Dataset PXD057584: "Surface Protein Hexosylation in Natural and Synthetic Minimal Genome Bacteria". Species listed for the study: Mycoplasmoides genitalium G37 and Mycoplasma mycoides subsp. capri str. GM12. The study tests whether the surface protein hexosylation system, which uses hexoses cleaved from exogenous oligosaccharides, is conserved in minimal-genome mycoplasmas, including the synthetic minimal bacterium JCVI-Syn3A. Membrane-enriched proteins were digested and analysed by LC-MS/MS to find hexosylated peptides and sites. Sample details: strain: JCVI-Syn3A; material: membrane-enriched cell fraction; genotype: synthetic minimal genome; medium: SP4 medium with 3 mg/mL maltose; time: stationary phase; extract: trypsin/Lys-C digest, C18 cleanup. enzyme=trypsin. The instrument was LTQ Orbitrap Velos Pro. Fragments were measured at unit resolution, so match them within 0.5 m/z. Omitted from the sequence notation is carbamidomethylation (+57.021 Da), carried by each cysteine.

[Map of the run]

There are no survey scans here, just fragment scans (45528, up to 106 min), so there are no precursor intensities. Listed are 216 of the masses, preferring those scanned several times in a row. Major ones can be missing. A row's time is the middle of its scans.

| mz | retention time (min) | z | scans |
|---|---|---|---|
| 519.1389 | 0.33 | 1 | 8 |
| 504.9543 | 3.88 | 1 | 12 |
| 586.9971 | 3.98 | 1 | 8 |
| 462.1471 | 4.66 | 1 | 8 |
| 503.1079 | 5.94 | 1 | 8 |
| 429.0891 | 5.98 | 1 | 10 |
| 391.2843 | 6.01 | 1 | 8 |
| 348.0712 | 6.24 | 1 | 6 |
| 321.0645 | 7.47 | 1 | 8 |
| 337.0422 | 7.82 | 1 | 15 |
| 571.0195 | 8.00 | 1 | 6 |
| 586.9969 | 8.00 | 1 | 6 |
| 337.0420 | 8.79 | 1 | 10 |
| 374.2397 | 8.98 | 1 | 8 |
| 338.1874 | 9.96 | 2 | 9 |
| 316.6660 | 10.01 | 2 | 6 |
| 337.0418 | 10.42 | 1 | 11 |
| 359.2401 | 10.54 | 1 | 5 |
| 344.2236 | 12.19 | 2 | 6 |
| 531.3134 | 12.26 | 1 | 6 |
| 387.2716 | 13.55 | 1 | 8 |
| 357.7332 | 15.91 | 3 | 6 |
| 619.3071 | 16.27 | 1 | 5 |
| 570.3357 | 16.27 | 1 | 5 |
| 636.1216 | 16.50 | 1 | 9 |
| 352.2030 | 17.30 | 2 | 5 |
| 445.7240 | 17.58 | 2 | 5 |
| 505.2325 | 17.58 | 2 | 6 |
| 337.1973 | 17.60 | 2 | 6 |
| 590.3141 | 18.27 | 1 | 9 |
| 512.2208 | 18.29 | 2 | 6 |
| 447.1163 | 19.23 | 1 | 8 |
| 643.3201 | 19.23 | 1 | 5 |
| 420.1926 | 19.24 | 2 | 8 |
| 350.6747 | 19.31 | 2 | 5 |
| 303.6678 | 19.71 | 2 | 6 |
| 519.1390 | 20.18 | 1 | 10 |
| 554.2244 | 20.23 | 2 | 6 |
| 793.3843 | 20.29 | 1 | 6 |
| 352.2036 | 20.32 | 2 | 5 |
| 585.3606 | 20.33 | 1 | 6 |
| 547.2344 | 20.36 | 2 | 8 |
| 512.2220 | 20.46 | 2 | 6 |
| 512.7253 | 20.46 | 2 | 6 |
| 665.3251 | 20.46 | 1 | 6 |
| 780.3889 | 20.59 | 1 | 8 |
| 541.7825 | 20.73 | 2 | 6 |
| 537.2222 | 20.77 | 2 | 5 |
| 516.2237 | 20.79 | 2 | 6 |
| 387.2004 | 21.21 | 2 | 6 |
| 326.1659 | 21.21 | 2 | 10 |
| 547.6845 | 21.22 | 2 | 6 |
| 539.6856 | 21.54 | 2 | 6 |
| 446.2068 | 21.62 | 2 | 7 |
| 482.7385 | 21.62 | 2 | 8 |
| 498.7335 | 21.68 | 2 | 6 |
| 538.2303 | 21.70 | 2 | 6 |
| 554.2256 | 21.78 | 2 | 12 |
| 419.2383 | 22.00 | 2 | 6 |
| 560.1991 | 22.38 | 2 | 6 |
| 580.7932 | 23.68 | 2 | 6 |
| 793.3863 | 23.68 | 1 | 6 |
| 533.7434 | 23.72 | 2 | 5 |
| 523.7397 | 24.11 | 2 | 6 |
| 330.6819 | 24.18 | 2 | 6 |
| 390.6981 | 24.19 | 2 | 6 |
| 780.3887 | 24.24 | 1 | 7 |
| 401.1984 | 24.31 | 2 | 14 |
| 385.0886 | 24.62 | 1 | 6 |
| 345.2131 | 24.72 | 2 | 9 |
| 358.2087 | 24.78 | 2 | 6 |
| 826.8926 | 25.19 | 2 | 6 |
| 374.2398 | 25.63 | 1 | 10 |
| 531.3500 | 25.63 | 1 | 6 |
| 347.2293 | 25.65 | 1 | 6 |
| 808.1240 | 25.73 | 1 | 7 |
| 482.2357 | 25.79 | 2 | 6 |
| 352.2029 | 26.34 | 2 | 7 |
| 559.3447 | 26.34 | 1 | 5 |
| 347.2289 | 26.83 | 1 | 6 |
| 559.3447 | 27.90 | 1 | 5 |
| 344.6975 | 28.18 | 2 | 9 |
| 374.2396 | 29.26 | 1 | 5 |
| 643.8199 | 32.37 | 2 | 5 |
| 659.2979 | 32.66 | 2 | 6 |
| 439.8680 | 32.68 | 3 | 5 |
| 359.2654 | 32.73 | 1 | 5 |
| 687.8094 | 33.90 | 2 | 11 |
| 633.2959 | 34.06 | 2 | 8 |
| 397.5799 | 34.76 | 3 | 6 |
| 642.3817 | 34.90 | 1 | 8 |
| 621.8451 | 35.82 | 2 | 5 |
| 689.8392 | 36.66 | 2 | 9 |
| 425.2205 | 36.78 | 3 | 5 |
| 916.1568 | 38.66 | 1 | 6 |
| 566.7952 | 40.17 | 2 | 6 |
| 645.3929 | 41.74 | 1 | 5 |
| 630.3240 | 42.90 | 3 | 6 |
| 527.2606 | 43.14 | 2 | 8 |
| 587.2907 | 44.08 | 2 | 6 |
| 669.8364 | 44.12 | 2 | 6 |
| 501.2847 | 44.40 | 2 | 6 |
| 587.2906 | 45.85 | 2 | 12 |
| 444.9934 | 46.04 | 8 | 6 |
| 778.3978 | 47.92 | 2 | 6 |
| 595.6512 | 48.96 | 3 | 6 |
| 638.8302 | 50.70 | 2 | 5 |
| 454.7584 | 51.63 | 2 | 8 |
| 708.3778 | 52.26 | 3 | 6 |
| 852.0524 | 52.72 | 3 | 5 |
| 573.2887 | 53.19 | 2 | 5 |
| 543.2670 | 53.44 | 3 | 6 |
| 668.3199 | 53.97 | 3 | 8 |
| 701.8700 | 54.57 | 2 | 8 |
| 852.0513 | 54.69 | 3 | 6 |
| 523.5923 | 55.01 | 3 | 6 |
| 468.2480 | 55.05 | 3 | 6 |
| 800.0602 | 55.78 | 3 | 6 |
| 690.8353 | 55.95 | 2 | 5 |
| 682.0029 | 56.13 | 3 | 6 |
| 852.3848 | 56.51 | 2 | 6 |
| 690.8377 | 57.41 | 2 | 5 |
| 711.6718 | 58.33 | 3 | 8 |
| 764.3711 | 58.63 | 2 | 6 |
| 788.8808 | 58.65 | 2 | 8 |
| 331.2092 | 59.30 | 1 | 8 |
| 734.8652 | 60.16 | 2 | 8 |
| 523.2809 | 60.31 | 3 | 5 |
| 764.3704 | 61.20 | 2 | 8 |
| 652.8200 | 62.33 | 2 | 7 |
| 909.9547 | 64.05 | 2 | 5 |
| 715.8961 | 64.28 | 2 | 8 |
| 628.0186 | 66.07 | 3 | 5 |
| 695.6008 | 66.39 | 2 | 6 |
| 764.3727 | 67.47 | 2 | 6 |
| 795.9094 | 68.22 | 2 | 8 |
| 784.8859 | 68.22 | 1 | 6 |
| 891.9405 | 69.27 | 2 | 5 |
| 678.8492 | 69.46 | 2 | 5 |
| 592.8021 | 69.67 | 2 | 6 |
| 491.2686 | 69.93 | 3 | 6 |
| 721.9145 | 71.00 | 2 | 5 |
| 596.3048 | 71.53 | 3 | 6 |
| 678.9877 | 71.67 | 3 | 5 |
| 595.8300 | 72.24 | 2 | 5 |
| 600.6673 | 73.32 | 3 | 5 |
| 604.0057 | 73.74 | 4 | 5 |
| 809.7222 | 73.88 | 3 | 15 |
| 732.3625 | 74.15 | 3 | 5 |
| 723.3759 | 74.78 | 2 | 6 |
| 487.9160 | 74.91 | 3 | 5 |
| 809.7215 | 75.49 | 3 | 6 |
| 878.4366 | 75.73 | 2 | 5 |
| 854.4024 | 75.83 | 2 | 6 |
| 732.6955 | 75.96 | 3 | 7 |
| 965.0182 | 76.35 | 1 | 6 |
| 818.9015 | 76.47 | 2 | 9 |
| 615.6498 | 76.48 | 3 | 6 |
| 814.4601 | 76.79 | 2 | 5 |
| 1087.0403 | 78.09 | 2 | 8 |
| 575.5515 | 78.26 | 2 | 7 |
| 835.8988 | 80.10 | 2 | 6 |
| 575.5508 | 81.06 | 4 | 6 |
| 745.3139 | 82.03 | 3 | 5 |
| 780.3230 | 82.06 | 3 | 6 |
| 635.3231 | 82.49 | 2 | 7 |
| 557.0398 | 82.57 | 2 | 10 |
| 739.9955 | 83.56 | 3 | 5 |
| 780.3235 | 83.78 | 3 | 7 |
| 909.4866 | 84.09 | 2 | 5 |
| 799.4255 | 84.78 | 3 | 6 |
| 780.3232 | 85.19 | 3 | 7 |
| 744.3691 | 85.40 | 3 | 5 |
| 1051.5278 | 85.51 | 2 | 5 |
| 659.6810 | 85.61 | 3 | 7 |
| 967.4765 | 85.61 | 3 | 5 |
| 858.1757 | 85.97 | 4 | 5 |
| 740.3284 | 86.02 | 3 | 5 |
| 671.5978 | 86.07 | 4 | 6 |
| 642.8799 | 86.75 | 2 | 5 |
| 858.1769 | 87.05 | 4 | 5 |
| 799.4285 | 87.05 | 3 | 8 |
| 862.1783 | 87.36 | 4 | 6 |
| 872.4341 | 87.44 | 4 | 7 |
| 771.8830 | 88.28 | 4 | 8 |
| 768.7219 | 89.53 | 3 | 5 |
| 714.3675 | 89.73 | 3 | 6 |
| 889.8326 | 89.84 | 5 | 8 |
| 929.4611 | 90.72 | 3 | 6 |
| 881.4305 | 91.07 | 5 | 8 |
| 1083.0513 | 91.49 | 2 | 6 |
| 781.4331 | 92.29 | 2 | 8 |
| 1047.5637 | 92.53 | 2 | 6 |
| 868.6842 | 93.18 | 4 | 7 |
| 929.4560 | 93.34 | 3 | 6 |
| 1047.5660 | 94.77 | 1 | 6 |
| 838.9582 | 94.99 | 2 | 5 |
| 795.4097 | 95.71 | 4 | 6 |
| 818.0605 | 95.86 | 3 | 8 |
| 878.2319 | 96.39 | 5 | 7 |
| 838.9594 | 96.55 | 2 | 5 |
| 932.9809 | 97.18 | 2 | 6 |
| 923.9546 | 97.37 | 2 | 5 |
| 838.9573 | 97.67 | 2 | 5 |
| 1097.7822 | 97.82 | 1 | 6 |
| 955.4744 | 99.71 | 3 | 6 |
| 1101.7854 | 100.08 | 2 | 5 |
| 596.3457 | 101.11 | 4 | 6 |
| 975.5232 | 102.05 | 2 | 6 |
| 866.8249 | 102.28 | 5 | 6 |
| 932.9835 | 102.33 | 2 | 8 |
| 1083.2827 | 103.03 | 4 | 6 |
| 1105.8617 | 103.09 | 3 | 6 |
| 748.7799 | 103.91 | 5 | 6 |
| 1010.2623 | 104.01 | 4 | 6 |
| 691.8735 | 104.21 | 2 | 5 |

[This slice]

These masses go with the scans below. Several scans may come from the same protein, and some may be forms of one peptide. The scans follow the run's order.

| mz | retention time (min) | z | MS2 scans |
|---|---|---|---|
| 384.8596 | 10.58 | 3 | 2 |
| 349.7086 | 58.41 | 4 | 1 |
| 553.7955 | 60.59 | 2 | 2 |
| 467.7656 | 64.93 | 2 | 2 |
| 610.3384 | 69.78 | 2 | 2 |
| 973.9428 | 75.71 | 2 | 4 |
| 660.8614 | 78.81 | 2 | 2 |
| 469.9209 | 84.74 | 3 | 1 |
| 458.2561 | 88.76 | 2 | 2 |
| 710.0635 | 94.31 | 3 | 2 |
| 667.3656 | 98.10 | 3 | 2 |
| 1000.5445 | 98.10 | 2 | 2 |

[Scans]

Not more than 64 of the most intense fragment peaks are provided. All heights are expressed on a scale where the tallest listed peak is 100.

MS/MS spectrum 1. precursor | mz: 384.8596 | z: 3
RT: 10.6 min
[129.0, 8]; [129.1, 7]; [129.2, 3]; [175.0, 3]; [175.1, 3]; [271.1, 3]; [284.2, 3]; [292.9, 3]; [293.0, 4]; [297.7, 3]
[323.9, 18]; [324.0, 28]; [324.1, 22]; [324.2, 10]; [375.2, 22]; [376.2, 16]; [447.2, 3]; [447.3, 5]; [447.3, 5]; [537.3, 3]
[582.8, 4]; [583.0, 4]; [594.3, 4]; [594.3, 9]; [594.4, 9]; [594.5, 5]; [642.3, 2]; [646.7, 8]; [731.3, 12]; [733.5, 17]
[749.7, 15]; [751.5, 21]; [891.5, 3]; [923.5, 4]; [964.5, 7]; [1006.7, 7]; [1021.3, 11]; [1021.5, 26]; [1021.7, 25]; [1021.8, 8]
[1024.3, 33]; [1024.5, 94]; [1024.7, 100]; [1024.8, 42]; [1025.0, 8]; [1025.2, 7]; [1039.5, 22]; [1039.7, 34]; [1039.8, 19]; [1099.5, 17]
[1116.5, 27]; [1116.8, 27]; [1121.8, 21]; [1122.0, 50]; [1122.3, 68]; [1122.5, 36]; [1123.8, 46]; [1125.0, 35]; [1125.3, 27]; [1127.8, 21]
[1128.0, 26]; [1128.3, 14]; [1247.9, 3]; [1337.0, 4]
Ion assignments: no ion series assigned
What it could be: no confident match

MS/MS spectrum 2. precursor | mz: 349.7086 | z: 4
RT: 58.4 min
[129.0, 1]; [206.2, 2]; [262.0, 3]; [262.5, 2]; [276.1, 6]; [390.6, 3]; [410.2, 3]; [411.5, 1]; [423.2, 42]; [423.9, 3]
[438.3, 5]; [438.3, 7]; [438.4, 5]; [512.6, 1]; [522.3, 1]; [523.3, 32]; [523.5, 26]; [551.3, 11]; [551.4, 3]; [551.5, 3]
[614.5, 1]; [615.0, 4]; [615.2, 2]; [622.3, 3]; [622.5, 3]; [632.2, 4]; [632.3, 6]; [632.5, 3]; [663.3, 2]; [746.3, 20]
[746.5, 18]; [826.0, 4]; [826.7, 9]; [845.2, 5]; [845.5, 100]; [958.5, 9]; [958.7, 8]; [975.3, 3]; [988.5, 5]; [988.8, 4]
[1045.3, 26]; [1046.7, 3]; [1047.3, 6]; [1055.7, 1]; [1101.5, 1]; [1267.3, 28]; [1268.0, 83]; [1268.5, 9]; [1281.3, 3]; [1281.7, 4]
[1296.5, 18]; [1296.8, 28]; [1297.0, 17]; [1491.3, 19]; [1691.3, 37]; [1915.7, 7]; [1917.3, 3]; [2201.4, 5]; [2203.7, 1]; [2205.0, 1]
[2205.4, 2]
Ion assignments:
ion	m/z
y4+	522.3
y6+ +SH	746.3
y7+ +V	845.5
y7++	423.2
y8+ +L	958.5
y9+ +P	1055.7
y10+++ +L	390.6
y11+ +K	1296.8
b4+	438.3
b5+ +L	551.3
b9+	988.5
b6-H2O+	632.3
a5+	523.3
What it could be:
#1 VKLPLVSHNNFK: 99%
From: Prolipoprotein (TS59_0850, A0AAE2EIC8, Mycoplasma mycoides)

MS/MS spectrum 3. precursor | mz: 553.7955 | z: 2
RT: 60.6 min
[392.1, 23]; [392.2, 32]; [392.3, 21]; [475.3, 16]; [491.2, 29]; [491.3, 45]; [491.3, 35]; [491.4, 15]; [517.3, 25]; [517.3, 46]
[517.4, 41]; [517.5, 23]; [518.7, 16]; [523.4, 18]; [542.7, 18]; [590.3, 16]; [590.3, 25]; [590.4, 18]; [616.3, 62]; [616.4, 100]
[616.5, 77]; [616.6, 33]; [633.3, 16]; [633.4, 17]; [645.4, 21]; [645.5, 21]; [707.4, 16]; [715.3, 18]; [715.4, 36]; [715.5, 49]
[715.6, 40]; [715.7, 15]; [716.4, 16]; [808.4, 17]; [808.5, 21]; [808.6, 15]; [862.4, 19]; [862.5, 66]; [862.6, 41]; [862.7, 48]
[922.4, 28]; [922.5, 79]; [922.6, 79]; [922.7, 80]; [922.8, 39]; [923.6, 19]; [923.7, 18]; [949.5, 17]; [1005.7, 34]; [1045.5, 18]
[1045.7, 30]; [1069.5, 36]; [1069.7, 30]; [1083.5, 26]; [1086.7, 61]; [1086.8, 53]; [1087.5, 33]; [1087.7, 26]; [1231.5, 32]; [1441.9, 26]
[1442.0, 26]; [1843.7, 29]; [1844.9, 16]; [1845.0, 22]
Ion assignments:
ion	m/z
y4+	517.3
y5+ +V	616.4
y6+ +V	715.5
y7+ +F	862.5
b3+ +DEF	392.2
b4+ +V	491.3
b5+ +V	590.3
What it could be:
#1 DEFVVQTIR: 75%
#2 something unlisted: 25%
From: Asp23 family protein (TS59_0529, A0AAE2EIZ9, Mycoplasma mycoides), if the peptide is right

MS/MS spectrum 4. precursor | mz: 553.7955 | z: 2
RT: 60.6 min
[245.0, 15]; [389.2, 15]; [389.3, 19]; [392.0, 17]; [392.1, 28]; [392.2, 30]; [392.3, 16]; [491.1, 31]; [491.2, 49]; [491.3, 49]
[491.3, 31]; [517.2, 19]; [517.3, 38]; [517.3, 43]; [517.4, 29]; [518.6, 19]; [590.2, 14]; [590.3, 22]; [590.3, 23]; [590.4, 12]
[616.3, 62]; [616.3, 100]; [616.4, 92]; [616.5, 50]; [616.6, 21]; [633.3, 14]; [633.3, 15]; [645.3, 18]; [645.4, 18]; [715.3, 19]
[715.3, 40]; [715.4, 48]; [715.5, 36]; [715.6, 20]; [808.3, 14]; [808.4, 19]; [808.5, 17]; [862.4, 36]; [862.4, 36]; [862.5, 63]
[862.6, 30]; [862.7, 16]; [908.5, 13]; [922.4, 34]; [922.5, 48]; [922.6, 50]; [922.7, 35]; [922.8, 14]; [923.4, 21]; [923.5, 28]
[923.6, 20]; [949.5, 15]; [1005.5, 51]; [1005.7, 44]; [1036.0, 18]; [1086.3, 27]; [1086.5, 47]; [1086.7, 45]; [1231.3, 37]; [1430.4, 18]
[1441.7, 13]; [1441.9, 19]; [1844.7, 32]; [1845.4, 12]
Ion assignments:
ion	m/z
y3+ +TIR	389.3
y4+ +Q	517.3
y5+ +V	616.3
y6+ +V	715.4
y7+ +F	862.5
b2+ +DE	245.0
b3+ +F	392.2
b4+ +V	491.3
b5+ +V	590.3
What it could be:
#1 DEFVVQTIR: 99%
From: Asp23 family protein (TS59_0529, A0AAE2EIZ9, Mycoplasma mycoides)

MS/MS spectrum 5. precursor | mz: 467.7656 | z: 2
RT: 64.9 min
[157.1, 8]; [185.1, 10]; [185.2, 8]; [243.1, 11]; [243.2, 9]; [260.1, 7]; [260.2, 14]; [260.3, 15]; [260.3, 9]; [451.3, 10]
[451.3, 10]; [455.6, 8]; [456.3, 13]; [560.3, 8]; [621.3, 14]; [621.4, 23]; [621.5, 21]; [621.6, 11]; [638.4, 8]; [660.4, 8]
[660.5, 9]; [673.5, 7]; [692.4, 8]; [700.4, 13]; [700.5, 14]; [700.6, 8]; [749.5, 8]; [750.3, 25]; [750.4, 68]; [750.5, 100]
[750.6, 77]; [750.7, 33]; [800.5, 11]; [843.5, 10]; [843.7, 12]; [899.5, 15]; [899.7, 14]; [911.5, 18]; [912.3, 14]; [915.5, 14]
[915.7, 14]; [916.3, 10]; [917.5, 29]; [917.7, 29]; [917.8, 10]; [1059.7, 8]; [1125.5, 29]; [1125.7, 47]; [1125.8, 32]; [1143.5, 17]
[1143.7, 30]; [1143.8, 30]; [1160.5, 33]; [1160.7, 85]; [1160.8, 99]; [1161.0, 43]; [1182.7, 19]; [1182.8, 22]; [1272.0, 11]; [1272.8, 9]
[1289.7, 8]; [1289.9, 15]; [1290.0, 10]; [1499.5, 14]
Ion assignments:
ion	m/z
y5+	621.4
y6+ +E	750.5
b2+ +AI	185.1
b5+ +EFV	560.3
b6+ +I	673.5
y4-H2O+	456.3
a2+	157.1
What it could be:
#1 AIEFVIDK: 60%
#2 something unlisted: 40%
From: Asp23 family protein (TS59_0529, A0AAE2EIZ9, Mycoplasma mycoides), if the peptide is right

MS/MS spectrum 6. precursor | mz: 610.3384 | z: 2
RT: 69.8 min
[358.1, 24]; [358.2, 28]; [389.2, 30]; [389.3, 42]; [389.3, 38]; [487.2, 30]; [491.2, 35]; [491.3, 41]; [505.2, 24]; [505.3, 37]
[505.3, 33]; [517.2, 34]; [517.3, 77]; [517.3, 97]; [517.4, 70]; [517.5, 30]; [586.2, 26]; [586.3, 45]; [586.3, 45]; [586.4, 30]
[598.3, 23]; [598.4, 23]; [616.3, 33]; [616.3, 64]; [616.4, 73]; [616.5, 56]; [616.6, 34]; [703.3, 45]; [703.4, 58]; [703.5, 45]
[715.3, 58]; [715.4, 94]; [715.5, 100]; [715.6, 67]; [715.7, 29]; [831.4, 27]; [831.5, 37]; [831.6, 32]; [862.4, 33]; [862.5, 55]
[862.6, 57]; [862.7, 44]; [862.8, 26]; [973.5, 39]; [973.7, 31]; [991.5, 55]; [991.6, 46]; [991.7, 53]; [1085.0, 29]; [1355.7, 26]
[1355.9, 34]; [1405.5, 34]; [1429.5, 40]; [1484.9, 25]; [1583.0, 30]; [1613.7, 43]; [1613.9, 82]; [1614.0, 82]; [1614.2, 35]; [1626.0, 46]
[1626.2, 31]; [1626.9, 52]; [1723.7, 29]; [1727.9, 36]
Compared with scan 4, the neutral mass is about 113.09 Da heavier. Shared peaks include scan 4's y3+, y4+, y5+, y6+ and y7+. Shifted by that mass: that scan's b2+ to 358.2 (b3+ here), b3+ to 505.3 (b4+ here), b5+ to 703.4 (b6+ here).
Ion assignments:
ion	m/z
y3+ +TIR	389.3
y4+ +Q	517.3
y5+ +V	616.4
y6+ +V	715.5
y7+ +F	862.6
y8+ +E	991.5
b3+ +IDE	358.2
b4+ +F	505.3
b6+ +VV	703.4
b7+ +Q	831.5
y5-H2O+	598.4
b4-H2O+	487.2
b5-H2O+	586.4
What it could be:
#1 IDEFVVQTIR: 99%
From: Asp23 family protein (TS59_0529, A0AAE2EIZ9, Mycoplasma mycoides)

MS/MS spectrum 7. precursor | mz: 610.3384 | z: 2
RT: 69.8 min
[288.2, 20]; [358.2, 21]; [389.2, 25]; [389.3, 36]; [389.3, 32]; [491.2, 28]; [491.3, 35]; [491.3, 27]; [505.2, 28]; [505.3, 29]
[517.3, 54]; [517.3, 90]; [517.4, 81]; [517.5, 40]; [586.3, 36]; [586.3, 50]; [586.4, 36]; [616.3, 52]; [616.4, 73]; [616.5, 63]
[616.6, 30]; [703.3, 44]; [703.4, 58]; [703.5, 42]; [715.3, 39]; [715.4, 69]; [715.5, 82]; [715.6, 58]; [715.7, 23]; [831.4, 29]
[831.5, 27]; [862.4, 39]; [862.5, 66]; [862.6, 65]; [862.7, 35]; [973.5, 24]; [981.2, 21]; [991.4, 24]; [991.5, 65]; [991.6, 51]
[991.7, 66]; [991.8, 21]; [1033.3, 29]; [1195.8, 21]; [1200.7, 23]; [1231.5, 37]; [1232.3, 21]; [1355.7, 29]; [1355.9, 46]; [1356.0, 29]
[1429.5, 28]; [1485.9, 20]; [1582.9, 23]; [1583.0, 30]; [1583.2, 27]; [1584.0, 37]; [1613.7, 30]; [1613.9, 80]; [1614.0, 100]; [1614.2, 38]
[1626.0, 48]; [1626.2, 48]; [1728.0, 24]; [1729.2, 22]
Same precursor as scan 6 and at about the same time. Shared peaks include that scan's b6+, b7+, y3+, y4+, y5+, y6+, y7+ and y8+.
Ion assignments:
ion	m/z
y2+ +IR	288.2
y3+ +T	389.3
y4+ +Q	517.3
y5+ +V	616.4
y6+ +V	715.5
y7+ +F	862.5
y8+ +E	991.7
b3+ +IDE	358.2
b4+ +F	505.3
b6+ +VV	703.4
b7+ +Q	831.4
y8-H2O+	973.5
b5-H2O+	586.3
What it could be:
#1 IDEFVVQTIR: 99%
From: Asp23 family protein (TS59_0529, A0AAE2EIZ9, Mycoplasma mycoides)

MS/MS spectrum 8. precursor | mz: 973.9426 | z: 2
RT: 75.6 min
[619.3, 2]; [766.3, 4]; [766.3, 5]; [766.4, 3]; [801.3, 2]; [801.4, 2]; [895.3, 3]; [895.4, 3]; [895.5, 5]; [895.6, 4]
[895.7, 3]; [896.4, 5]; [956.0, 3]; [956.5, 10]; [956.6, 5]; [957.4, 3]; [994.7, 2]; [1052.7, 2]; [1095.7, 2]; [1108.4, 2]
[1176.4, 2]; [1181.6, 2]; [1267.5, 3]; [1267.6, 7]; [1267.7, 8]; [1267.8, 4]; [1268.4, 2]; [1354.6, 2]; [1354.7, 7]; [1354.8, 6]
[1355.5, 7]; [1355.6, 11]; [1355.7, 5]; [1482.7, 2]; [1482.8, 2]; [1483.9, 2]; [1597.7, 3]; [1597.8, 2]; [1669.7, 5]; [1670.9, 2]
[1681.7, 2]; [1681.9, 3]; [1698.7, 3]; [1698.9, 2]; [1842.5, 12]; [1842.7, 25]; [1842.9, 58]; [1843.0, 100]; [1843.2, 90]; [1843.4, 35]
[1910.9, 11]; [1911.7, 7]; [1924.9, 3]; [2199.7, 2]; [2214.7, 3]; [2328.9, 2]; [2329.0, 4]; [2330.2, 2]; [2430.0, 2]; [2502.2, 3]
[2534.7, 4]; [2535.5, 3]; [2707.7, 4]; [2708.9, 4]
Ion assignments:
ion	m/z
y5+	619.3
y6+ +F	766.3
y7+ +E	895.5
y8+ +V	994.7
y9+ +T	1095.7
y11+ +GD	1267.7
y12+ +S	1354.7
y14+ +GA	1482.8
y15+ +D	1597.7
y16+ +T	1698.7
b11+	1052.7
b12+ +E	1181.6
b16+	1669.7
y16-NH3+	1681.9
y14+ M+1	1483.9
b16+ M+1	1670.9
What it could be:
#1 FTTDGASGDTVEFNNIMK: 90%
From: Prolipoprotein (TS59_0850, A0AAE2EIC8, Mycoplasma mycoides)

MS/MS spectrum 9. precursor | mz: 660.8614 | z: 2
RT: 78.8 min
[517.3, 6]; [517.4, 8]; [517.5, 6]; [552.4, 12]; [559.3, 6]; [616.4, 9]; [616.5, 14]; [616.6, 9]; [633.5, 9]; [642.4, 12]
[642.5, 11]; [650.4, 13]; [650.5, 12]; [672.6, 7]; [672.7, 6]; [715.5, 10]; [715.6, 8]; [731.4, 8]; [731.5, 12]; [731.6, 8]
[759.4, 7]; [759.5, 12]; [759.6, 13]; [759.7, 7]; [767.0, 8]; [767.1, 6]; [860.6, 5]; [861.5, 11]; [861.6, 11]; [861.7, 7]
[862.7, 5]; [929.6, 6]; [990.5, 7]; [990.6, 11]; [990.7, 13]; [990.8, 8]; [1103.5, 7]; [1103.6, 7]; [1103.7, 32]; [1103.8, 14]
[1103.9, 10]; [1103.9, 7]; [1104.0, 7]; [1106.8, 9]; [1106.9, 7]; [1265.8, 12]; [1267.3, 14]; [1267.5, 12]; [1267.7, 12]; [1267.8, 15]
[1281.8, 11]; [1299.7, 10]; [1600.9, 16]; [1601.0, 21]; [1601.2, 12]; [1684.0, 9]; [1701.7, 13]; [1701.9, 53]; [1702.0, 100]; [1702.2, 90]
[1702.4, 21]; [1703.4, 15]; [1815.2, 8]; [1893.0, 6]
Against scan 6, the neutral mass is about 101.05 Da heavier. Shared peaks include that scan's y4+, y5+ and y6+.
Ion assignments:
ion	m/z
y4+	517.4
y5+ +V	616.5
y6+ +V	715.5
y9+ +DEF	1106.8
What it could be:
#1 TIDEFVVQTIR: 80%
#2 something unlisted: 20%
From: Asp23 family protein (TS59_0529, A0AAE2EIZ9, Mycoplasma mycoides), if the peptide is right

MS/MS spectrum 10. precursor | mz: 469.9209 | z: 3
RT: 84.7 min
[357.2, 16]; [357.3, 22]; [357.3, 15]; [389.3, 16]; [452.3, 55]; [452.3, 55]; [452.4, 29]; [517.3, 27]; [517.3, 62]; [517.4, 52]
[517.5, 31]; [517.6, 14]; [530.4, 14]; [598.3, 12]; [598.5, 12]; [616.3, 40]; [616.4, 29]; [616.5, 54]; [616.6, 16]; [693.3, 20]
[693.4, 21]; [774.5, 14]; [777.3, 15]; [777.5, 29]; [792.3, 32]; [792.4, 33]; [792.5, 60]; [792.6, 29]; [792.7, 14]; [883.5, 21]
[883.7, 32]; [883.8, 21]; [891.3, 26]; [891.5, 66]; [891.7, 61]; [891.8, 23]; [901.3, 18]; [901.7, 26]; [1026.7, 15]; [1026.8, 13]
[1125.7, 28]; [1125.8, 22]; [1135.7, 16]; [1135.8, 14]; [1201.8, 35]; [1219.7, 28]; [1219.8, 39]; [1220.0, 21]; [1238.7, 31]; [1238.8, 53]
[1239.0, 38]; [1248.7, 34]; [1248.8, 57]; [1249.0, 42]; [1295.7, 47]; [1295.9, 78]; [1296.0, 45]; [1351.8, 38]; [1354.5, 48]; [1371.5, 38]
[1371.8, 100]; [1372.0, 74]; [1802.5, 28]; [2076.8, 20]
Relative to scan 6, this peptide measures about 188.08 Da heavier. The peaks in common include that scan's y3+, y4+ and y5+. Shifted by that mass: that scan's b4+ to 693.4 (b6+ here), b6+ to 891.5 (b8+ here).
Ion assignments:
ion	m/z
y3+ +TIR	389.3
y4+ +Q	517.3
y5+ +V	616.5
y10+	1219.8
b6+	693.4
b7+ +V	792.5
b8+ +V	891.5
y5-H2O+	598.5
b7-H2O+	774.5
What it could be:
#1 STIDEFVVQTIR: 90%
From: Asp23 family protein (TS59_0529, A0AAE2EIZ9, Mycoplasma mycoides)

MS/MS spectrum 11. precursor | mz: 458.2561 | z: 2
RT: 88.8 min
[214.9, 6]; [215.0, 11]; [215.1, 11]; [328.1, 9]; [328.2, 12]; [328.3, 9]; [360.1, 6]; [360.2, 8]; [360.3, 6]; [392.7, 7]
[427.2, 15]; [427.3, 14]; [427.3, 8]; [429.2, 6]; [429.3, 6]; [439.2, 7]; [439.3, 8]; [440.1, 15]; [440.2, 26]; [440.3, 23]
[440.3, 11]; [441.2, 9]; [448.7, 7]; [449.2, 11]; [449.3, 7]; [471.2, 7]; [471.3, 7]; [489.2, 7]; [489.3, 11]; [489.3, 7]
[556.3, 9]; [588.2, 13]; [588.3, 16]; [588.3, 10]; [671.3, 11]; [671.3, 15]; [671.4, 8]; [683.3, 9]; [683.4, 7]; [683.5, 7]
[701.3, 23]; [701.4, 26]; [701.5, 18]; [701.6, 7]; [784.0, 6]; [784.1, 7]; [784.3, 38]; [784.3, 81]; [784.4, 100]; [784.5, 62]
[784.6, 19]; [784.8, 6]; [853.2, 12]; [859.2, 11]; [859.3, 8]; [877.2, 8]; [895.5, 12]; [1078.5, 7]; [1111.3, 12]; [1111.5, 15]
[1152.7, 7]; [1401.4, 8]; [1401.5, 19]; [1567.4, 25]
Ion assignments:
ion	m/z
y3+ +DLI	360.2
y4+ +E	489.3
y5+ +V	588.3
y6+ +I	701.4
b2+ +DV	215.0
b3+ +I	328.2
b4+ +V	427.2
b5+ +E	556.3
b6+ +D	671.3
b7+ +L	784.4
y4-H2O+	471.2
y6-H2O+	683.3
prec-H2O++	449.2
What it could be:
#1 DVIVEDLI: 99%
From: Asp23 family protein (TS59_0529, A0AAE2EIZ9, Mycoplasma mycoides)

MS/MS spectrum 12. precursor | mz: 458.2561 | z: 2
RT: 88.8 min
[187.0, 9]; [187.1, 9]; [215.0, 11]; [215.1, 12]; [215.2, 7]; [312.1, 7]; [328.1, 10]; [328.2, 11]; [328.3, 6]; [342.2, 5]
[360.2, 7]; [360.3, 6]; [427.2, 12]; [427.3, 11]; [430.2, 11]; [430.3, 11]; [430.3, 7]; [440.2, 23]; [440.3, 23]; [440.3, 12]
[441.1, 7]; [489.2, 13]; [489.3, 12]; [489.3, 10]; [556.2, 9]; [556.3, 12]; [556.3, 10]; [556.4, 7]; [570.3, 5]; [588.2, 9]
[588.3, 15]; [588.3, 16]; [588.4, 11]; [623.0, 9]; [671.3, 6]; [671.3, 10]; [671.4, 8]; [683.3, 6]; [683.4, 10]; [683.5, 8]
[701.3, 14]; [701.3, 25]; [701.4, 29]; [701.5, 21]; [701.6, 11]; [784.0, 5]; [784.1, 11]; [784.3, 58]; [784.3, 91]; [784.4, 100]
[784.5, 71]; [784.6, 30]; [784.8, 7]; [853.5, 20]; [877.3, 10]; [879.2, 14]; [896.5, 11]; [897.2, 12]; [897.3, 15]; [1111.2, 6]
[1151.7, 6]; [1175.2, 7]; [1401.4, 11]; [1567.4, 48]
The same precursor as scan 11 and at about the same time. The peaks in common include scan 11's b4+, b5+, b6+, b7+, y3+, y4+, y5+ and y6+.
Ion assignments:
ion	m/z
y3+ +DLI	360.2
y4+ +E	489.2
y5+ +V	588.3
y6+ +I	701.4
b2+ +DV	215.1
b3+ +I	328.2
b4+ +V	427.2
b5+ +E	556.3
b6+ +D	671.3
b7+ +L	784.4
y3-H2O+	342.2
y5-H2O+	570.3
y6-H2O+	683.4
a2+	187.0
What it could be:
#1 DVIVEDLI: 99%
From: Asp23 family protein (TS59_0529, A0AAE2EIZ9, Mycoplasma mycoides)

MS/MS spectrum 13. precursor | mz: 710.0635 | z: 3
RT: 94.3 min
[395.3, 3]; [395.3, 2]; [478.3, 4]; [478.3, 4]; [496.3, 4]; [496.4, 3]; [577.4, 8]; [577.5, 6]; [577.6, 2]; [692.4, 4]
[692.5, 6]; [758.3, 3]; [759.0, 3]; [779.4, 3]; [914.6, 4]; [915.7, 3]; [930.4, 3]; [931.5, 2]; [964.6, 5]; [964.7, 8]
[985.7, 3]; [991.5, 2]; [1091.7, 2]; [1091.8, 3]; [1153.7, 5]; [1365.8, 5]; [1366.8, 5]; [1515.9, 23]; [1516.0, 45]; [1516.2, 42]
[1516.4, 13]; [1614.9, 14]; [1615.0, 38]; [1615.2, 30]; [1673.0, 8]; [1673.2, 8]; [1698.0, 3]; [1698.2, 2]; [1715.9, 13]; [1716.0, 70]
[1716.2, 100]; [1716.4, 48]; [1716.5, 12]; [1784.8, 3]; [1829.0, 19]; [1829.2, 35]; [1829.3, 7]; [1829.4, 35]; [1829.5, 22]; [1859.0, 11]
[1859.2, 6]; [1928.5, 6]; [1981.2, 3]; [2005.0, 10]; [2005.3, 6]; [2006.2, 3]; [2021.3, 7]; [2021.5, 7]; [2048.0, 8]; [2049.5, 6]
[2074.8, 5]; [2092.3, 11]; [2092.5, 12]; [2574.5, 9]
Ion assignments:
ion	m/z
y15+	1516.0
y16+ +V	1615.0
y17+ +T	1716.2
y18+ +I	1829.2
y19++ +V	964.7
y17-H2O+	1698.0
y20-H2O+	1981.2
b4-H2O+	395.3
b5-H2O+	496.3
b7-H2O+	692.5
What it could be:
#1 EAVITVPGVVGLANFSANNKK: 90%
From: Asp23 family protein (TS59_0529, A0AAE2EIZ9, Mycoplasma mycoides)

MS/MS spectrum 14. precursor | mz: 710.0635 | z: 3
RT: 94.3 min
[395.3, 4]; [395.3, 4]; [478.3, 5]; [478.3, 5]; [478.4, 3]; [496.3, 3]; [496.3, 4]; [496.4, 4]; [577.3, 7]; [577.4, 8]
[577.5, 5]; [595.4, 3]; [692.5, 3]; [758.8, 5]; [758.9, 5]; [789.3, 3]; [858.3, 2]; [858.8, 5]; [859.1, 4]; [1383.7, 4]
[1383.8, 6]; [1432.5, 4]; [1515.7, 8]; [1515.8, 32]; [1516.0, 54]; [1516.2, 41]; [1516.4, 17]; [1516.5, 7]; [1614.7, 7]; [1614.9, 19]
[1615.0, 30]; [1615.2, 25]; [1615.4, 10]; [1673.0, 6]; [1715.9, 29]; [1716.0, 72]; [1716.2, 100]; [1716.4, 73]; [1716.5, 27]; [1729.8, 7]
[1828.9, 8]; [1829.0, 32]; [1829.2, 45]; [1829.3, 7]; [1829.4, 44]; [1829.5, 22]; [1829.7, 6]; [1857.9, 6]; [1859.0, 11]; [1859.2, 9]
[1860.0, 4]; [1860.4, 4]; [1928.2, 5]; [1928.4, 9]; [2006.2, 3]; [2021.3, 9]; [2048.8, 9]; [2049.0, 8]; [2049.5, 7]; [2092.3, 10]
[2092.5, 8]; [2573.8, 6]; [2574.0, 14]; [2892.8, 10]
The same precursor as scan 13 and at about the same time. Recurring here: scan 13's y15+, y16+, y17+ and y18+.
Ion assignments:
ion	m/z
y15+	1516.0
y15++	758.8
y16+ +V	1615.0
y17+ +T	1716.2
y17++	858.8
y18+ +I	1829.2
y19+ +V	1928.4
b4-H2O+	395.3
b5-H2O+	496.3
b7-H2O+	692.5
What it could be:
#1 EAVITVPGVVGLANFSANNKK: 90%
From: Asp23 family protein (TS59_0529, A0AAE2EIZ9, Mycoplasma mycoides)

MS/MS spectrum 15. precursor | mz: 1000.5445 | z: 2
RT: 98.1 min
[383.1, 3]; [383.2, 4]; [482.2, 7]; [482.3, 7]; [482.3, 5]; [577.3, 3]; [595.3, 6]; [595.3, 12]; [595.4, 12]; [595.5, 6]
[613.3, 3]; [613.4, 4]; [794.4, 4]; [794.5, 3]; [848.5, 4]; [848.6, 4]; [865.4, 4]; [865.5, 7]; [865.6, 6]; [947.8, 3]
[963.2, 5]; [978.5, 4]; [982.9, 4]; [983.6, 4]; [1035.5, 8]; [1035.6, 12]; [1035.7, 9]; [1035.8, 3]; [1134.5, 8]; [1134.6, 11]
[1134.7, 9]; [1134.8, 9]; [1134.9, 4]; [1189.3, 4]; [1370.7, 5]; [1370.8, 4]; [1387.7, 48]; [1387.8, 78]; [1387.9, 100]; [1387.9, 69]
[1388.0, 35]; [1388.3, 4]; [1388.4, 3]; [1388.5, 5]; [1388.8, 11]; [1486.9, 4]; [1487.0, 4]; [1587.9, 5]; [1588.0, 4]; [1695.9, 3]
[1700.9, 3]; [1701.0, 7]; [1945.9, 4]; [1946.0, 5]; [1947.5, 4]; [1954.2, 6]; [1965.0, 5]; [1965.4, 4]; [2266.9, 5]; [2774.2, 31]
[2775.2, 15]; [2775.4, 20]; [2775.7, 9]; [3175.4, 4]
Relative to scan 13, this peptide measures about 128.09 Da lighter. Shifted by that mass: scan 13's y15+ to 1387.9 (y14+ here), y16+ to 1487.0 (y15+ here), y17+ to 1587.9 (y16+ here), y18+ to 1701.0 (y17+ here).
Ion assignments:
ion	m/z
y7+	794.4
y8+ +A	865.5
y9+ +L	978.5
y10+ +G	1035.6
y11+ +V	1134.6
y14+ +PGV	1387.9
y15+ +V	1487.0
y16+ +T	1587.9
y17+ +I	1701.0
b6+	613.4
y14-NH3+	1370.7
b6-H2O+	595.4
b10-H2O+	947.8
What it could be:
#1 EAVITVPGVVGLANFSANNK: 90%
From: Asp23 family protein (TS59_0529, A0AAE2EIZ9, Mycoplasma mycoides)

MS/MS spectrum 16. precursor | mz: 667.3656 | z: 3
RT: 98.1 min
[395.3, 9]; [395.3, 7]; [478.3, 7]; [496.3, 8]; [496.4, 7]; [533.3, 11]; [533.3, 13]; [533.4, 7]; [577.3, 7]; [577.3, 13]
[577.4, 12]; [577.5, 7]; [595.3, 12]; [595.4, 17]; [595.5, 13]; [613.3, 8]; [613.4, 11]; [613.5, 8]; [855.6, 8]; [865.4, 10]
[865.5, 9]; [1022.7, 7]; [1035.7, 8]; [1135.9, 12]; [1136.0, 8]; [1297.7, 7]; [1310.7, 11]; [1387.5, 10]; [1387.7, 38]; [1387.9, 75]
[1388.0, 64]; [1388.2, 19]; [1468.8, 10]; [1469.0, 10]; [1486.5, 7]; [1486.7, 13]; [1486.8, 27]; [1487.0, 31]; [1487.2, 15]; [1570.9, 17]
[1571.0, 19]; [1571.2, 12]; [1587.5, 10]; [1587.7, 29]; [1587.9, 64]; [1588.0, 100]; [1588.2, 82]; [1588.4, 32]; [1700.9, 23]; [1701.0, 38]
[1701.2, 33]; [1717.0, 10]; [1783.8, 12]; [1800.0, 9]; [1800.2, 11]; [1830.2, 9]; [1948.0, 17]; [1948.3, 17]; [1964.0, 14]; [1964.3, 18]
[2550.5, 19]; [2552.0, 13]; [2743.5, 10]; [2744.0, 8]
The same neutral mass as scan 15, in a different charge state and at about the same time. The peaks in common include that scan's b6+, y8+, y10+, y14+, y15+, y16+ and y17+.
Ion assignments:
ion	m/z
y5+	533.3
y8+ +ANF	865.4
y10+ +GL	1035.7
y14+	1387.9
y15+ +V	1487.0
y16+ +T	1588.0
y17+ +I	1701.0
y18+ +V	1800.2
b6+	613.4
b11+	1022.7
b12+ +L	1135.9
y15-H2O+	1468.8
y16-NH3+	1571.0
b4-H2O+	395.3
b5-H2O+	496.3
b6-H2O+ or b13-H2O++	595.3
What it could be:
#1 EAVITVPGVVGLANFSANNK: 90%
From: Asp23 family protein (TS59_0529, A0AAE2EIZ9, Mycoplasma mycoides)

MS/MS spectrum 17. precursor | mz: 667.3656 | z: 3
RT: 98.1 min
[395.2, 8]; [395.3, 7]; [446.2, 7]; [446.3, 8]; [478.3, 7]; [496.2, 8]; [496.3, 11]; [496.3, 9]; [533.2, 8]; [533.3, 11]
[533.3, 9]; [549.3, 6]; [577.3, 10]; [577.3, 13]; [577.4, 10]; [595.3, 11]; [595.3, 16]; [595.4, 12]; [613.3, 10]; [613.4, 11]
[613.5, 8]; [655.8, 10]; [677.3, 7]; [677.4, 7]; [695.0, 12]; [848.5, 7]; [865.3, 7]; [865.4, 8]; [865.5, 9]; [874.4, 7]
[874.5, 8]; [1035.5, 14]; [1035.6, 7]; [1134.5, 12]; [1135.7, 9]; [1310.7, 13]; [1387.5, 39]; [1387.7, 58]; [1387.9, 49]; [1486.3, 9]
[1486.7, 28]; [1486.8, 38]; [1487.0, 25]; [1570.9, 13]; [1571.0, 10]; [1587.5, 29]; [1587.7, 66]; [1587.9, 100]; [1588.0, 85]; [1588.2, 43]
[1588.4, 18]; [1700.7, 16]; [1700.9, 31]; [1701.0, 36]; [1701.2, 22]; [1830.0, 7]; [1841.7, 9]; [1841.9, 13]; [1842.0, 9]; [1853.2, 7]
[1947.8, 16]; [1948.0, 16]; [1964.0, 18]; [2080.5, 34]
Same precursor as scan 16 and at about the same time. Shared peaks include scan 16's b6+, y5+, y8+, y10+, y14+, y15+, y16+ and y17+.
Ion assignments:
ion	m/z
y4+	446.3
y5+ +S	533.3
y8+ +ANF	865.5
y10+ +GL	1035.5
y11+ +V	1134.5
y14+ +PGV	1387.7
y15+ +V	1486.8
y16+ +T	1587.9
y17+ +I	1701.0
b6+	613.4
y16-NH3+	1570.9
b4-H2O+	395.2
b5-H2O+	496.3
b6-H2O+ or b13-H2O++	595.3
What it could be:
#1 EAVITVPGVVGLANFSANNK: 90%
From: Asp23 family protein (TS59_0529, A0AAE2EIZ9, Mycoplasma mycoides)

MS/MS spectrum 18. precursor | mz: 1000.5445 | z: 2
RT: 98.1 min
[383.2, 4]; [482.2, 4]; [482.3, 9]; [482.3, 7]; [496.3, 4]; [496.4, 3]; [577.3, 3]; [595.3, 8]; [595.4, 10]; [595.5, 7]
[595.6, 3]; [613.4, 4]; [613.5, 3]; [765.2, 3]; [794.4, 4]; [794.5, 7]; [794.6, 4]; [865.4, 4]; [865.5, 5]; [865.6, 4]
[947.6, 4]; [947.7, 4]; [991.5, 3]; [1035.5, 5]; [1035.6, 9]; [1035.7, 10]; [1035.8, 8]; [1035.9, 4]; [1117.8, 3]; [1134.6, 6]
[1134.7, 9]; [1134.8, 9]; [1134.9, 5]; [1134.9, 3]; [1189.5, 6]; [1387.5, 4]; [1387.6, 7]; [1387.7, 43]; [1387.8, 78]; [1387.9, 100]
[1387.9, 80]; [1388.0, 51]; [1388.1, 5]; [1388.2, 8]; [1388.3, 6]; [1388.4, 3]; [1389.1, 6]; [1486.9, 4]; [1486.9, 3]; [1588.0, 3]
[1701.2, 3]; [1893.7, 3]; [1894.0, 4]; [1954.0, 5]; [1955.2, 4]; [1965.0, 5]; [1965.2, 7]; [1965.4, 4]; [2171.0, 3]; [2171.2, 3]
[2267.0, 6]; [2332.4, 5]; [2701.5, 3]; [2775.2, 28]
Same precursor as scan 15 and at about the same time. Shared peaks include scan 15's y7+, y8+, y10+, y11+, y14+, y15+, y16+ and y17+.
Ion assignments:
ion	m/z
y7+	794.5
y8+ +A	865.5
y10+ +GL	1035.7
y11+ +V	1134.7
y14+ +PGV	1387.9
y15+ +V	1486.9
y16+ +T	1588.0
y17+ +I	1701.2
b6+	613.4
b5-H2O+	496.3
b6-H2O+	595.4
b10-H2O+	947.7
What it could be:
#1 EAVITVPGVVGLANFSANNK: 90%
From: Asp23 family protein (TS59_0529, A0AAE2EIZ9, Mycoplasma mycoides)

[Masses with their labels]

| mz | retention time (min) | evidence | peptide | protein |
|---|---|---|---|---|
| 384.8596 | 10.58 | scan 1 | not assigned | - |
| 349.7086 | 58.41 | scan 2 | VKLPLVSHNNFK | Prolipoprotein (A0AAE2EIC8) |
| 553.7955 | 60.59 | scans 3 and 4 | DEFVVQTIR | Asp23 family protein (A0AAE2EIZ9) |
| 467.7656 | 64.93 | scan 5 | AIEFVIDK (uncertain) | Asp23 family protein (A0AAE2EIZ9), if the peptide is right |
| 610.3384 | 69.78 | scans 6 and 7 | IDEFVVQTIR | Asp23 family protein (A0AAE2EIZ9) |
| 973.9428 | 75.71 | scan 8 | FTTDGASGDTVEFNNIMK | Prolipoprotein (A0AAE2EIC8) |
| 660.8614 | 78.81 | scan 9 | TIDEFVVQTIR (uncertain) | Asp23 family protein (A0AAE2EIZ9), if the peptide is right |
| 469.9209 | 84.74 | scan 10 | STIDEFVVQTIR | Asp23 family protein (A0AAE2EIZ9) |
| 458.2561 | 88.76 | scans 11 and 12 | DVIVEDLI | Asp23 family protein (A0AAE2EIZ9) |
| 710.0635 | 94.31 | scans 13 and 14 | EAVITVPGVVGLANFSANNKK | Asp23 family protein (A0AAE2EIZ9) |
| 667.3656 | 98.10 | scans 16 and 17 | EAVITVPGVVGLANFSANNK | Asp23 family protein (A0AAE2EIZ9) |
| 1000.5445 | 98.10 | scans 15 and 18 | EAVITVPGVVGLANFSANNK | Asp23 family protein (A0AAE2EIZ9) |

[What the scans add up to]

- Scans 2 and 8: 2 peptides of Prolipoprotein (TS59_0850, A0AAE2EIC8, Mycoplasma mycoides). These scans cover residues 82-99 and 157-168 of its 727 residues.
- Scans 4, 6, 7, 10, 11, 12, 13, 14, 15, 16, 17 and 18: 6 peptides of Asp23 family protein (TS59_0529, A0AAE2EIZ9, Mycoplasma mycoides). These scans cover residues 2-34 and 96-103 of its 103 residues. Scans 3, 5 and 9 may belong here too.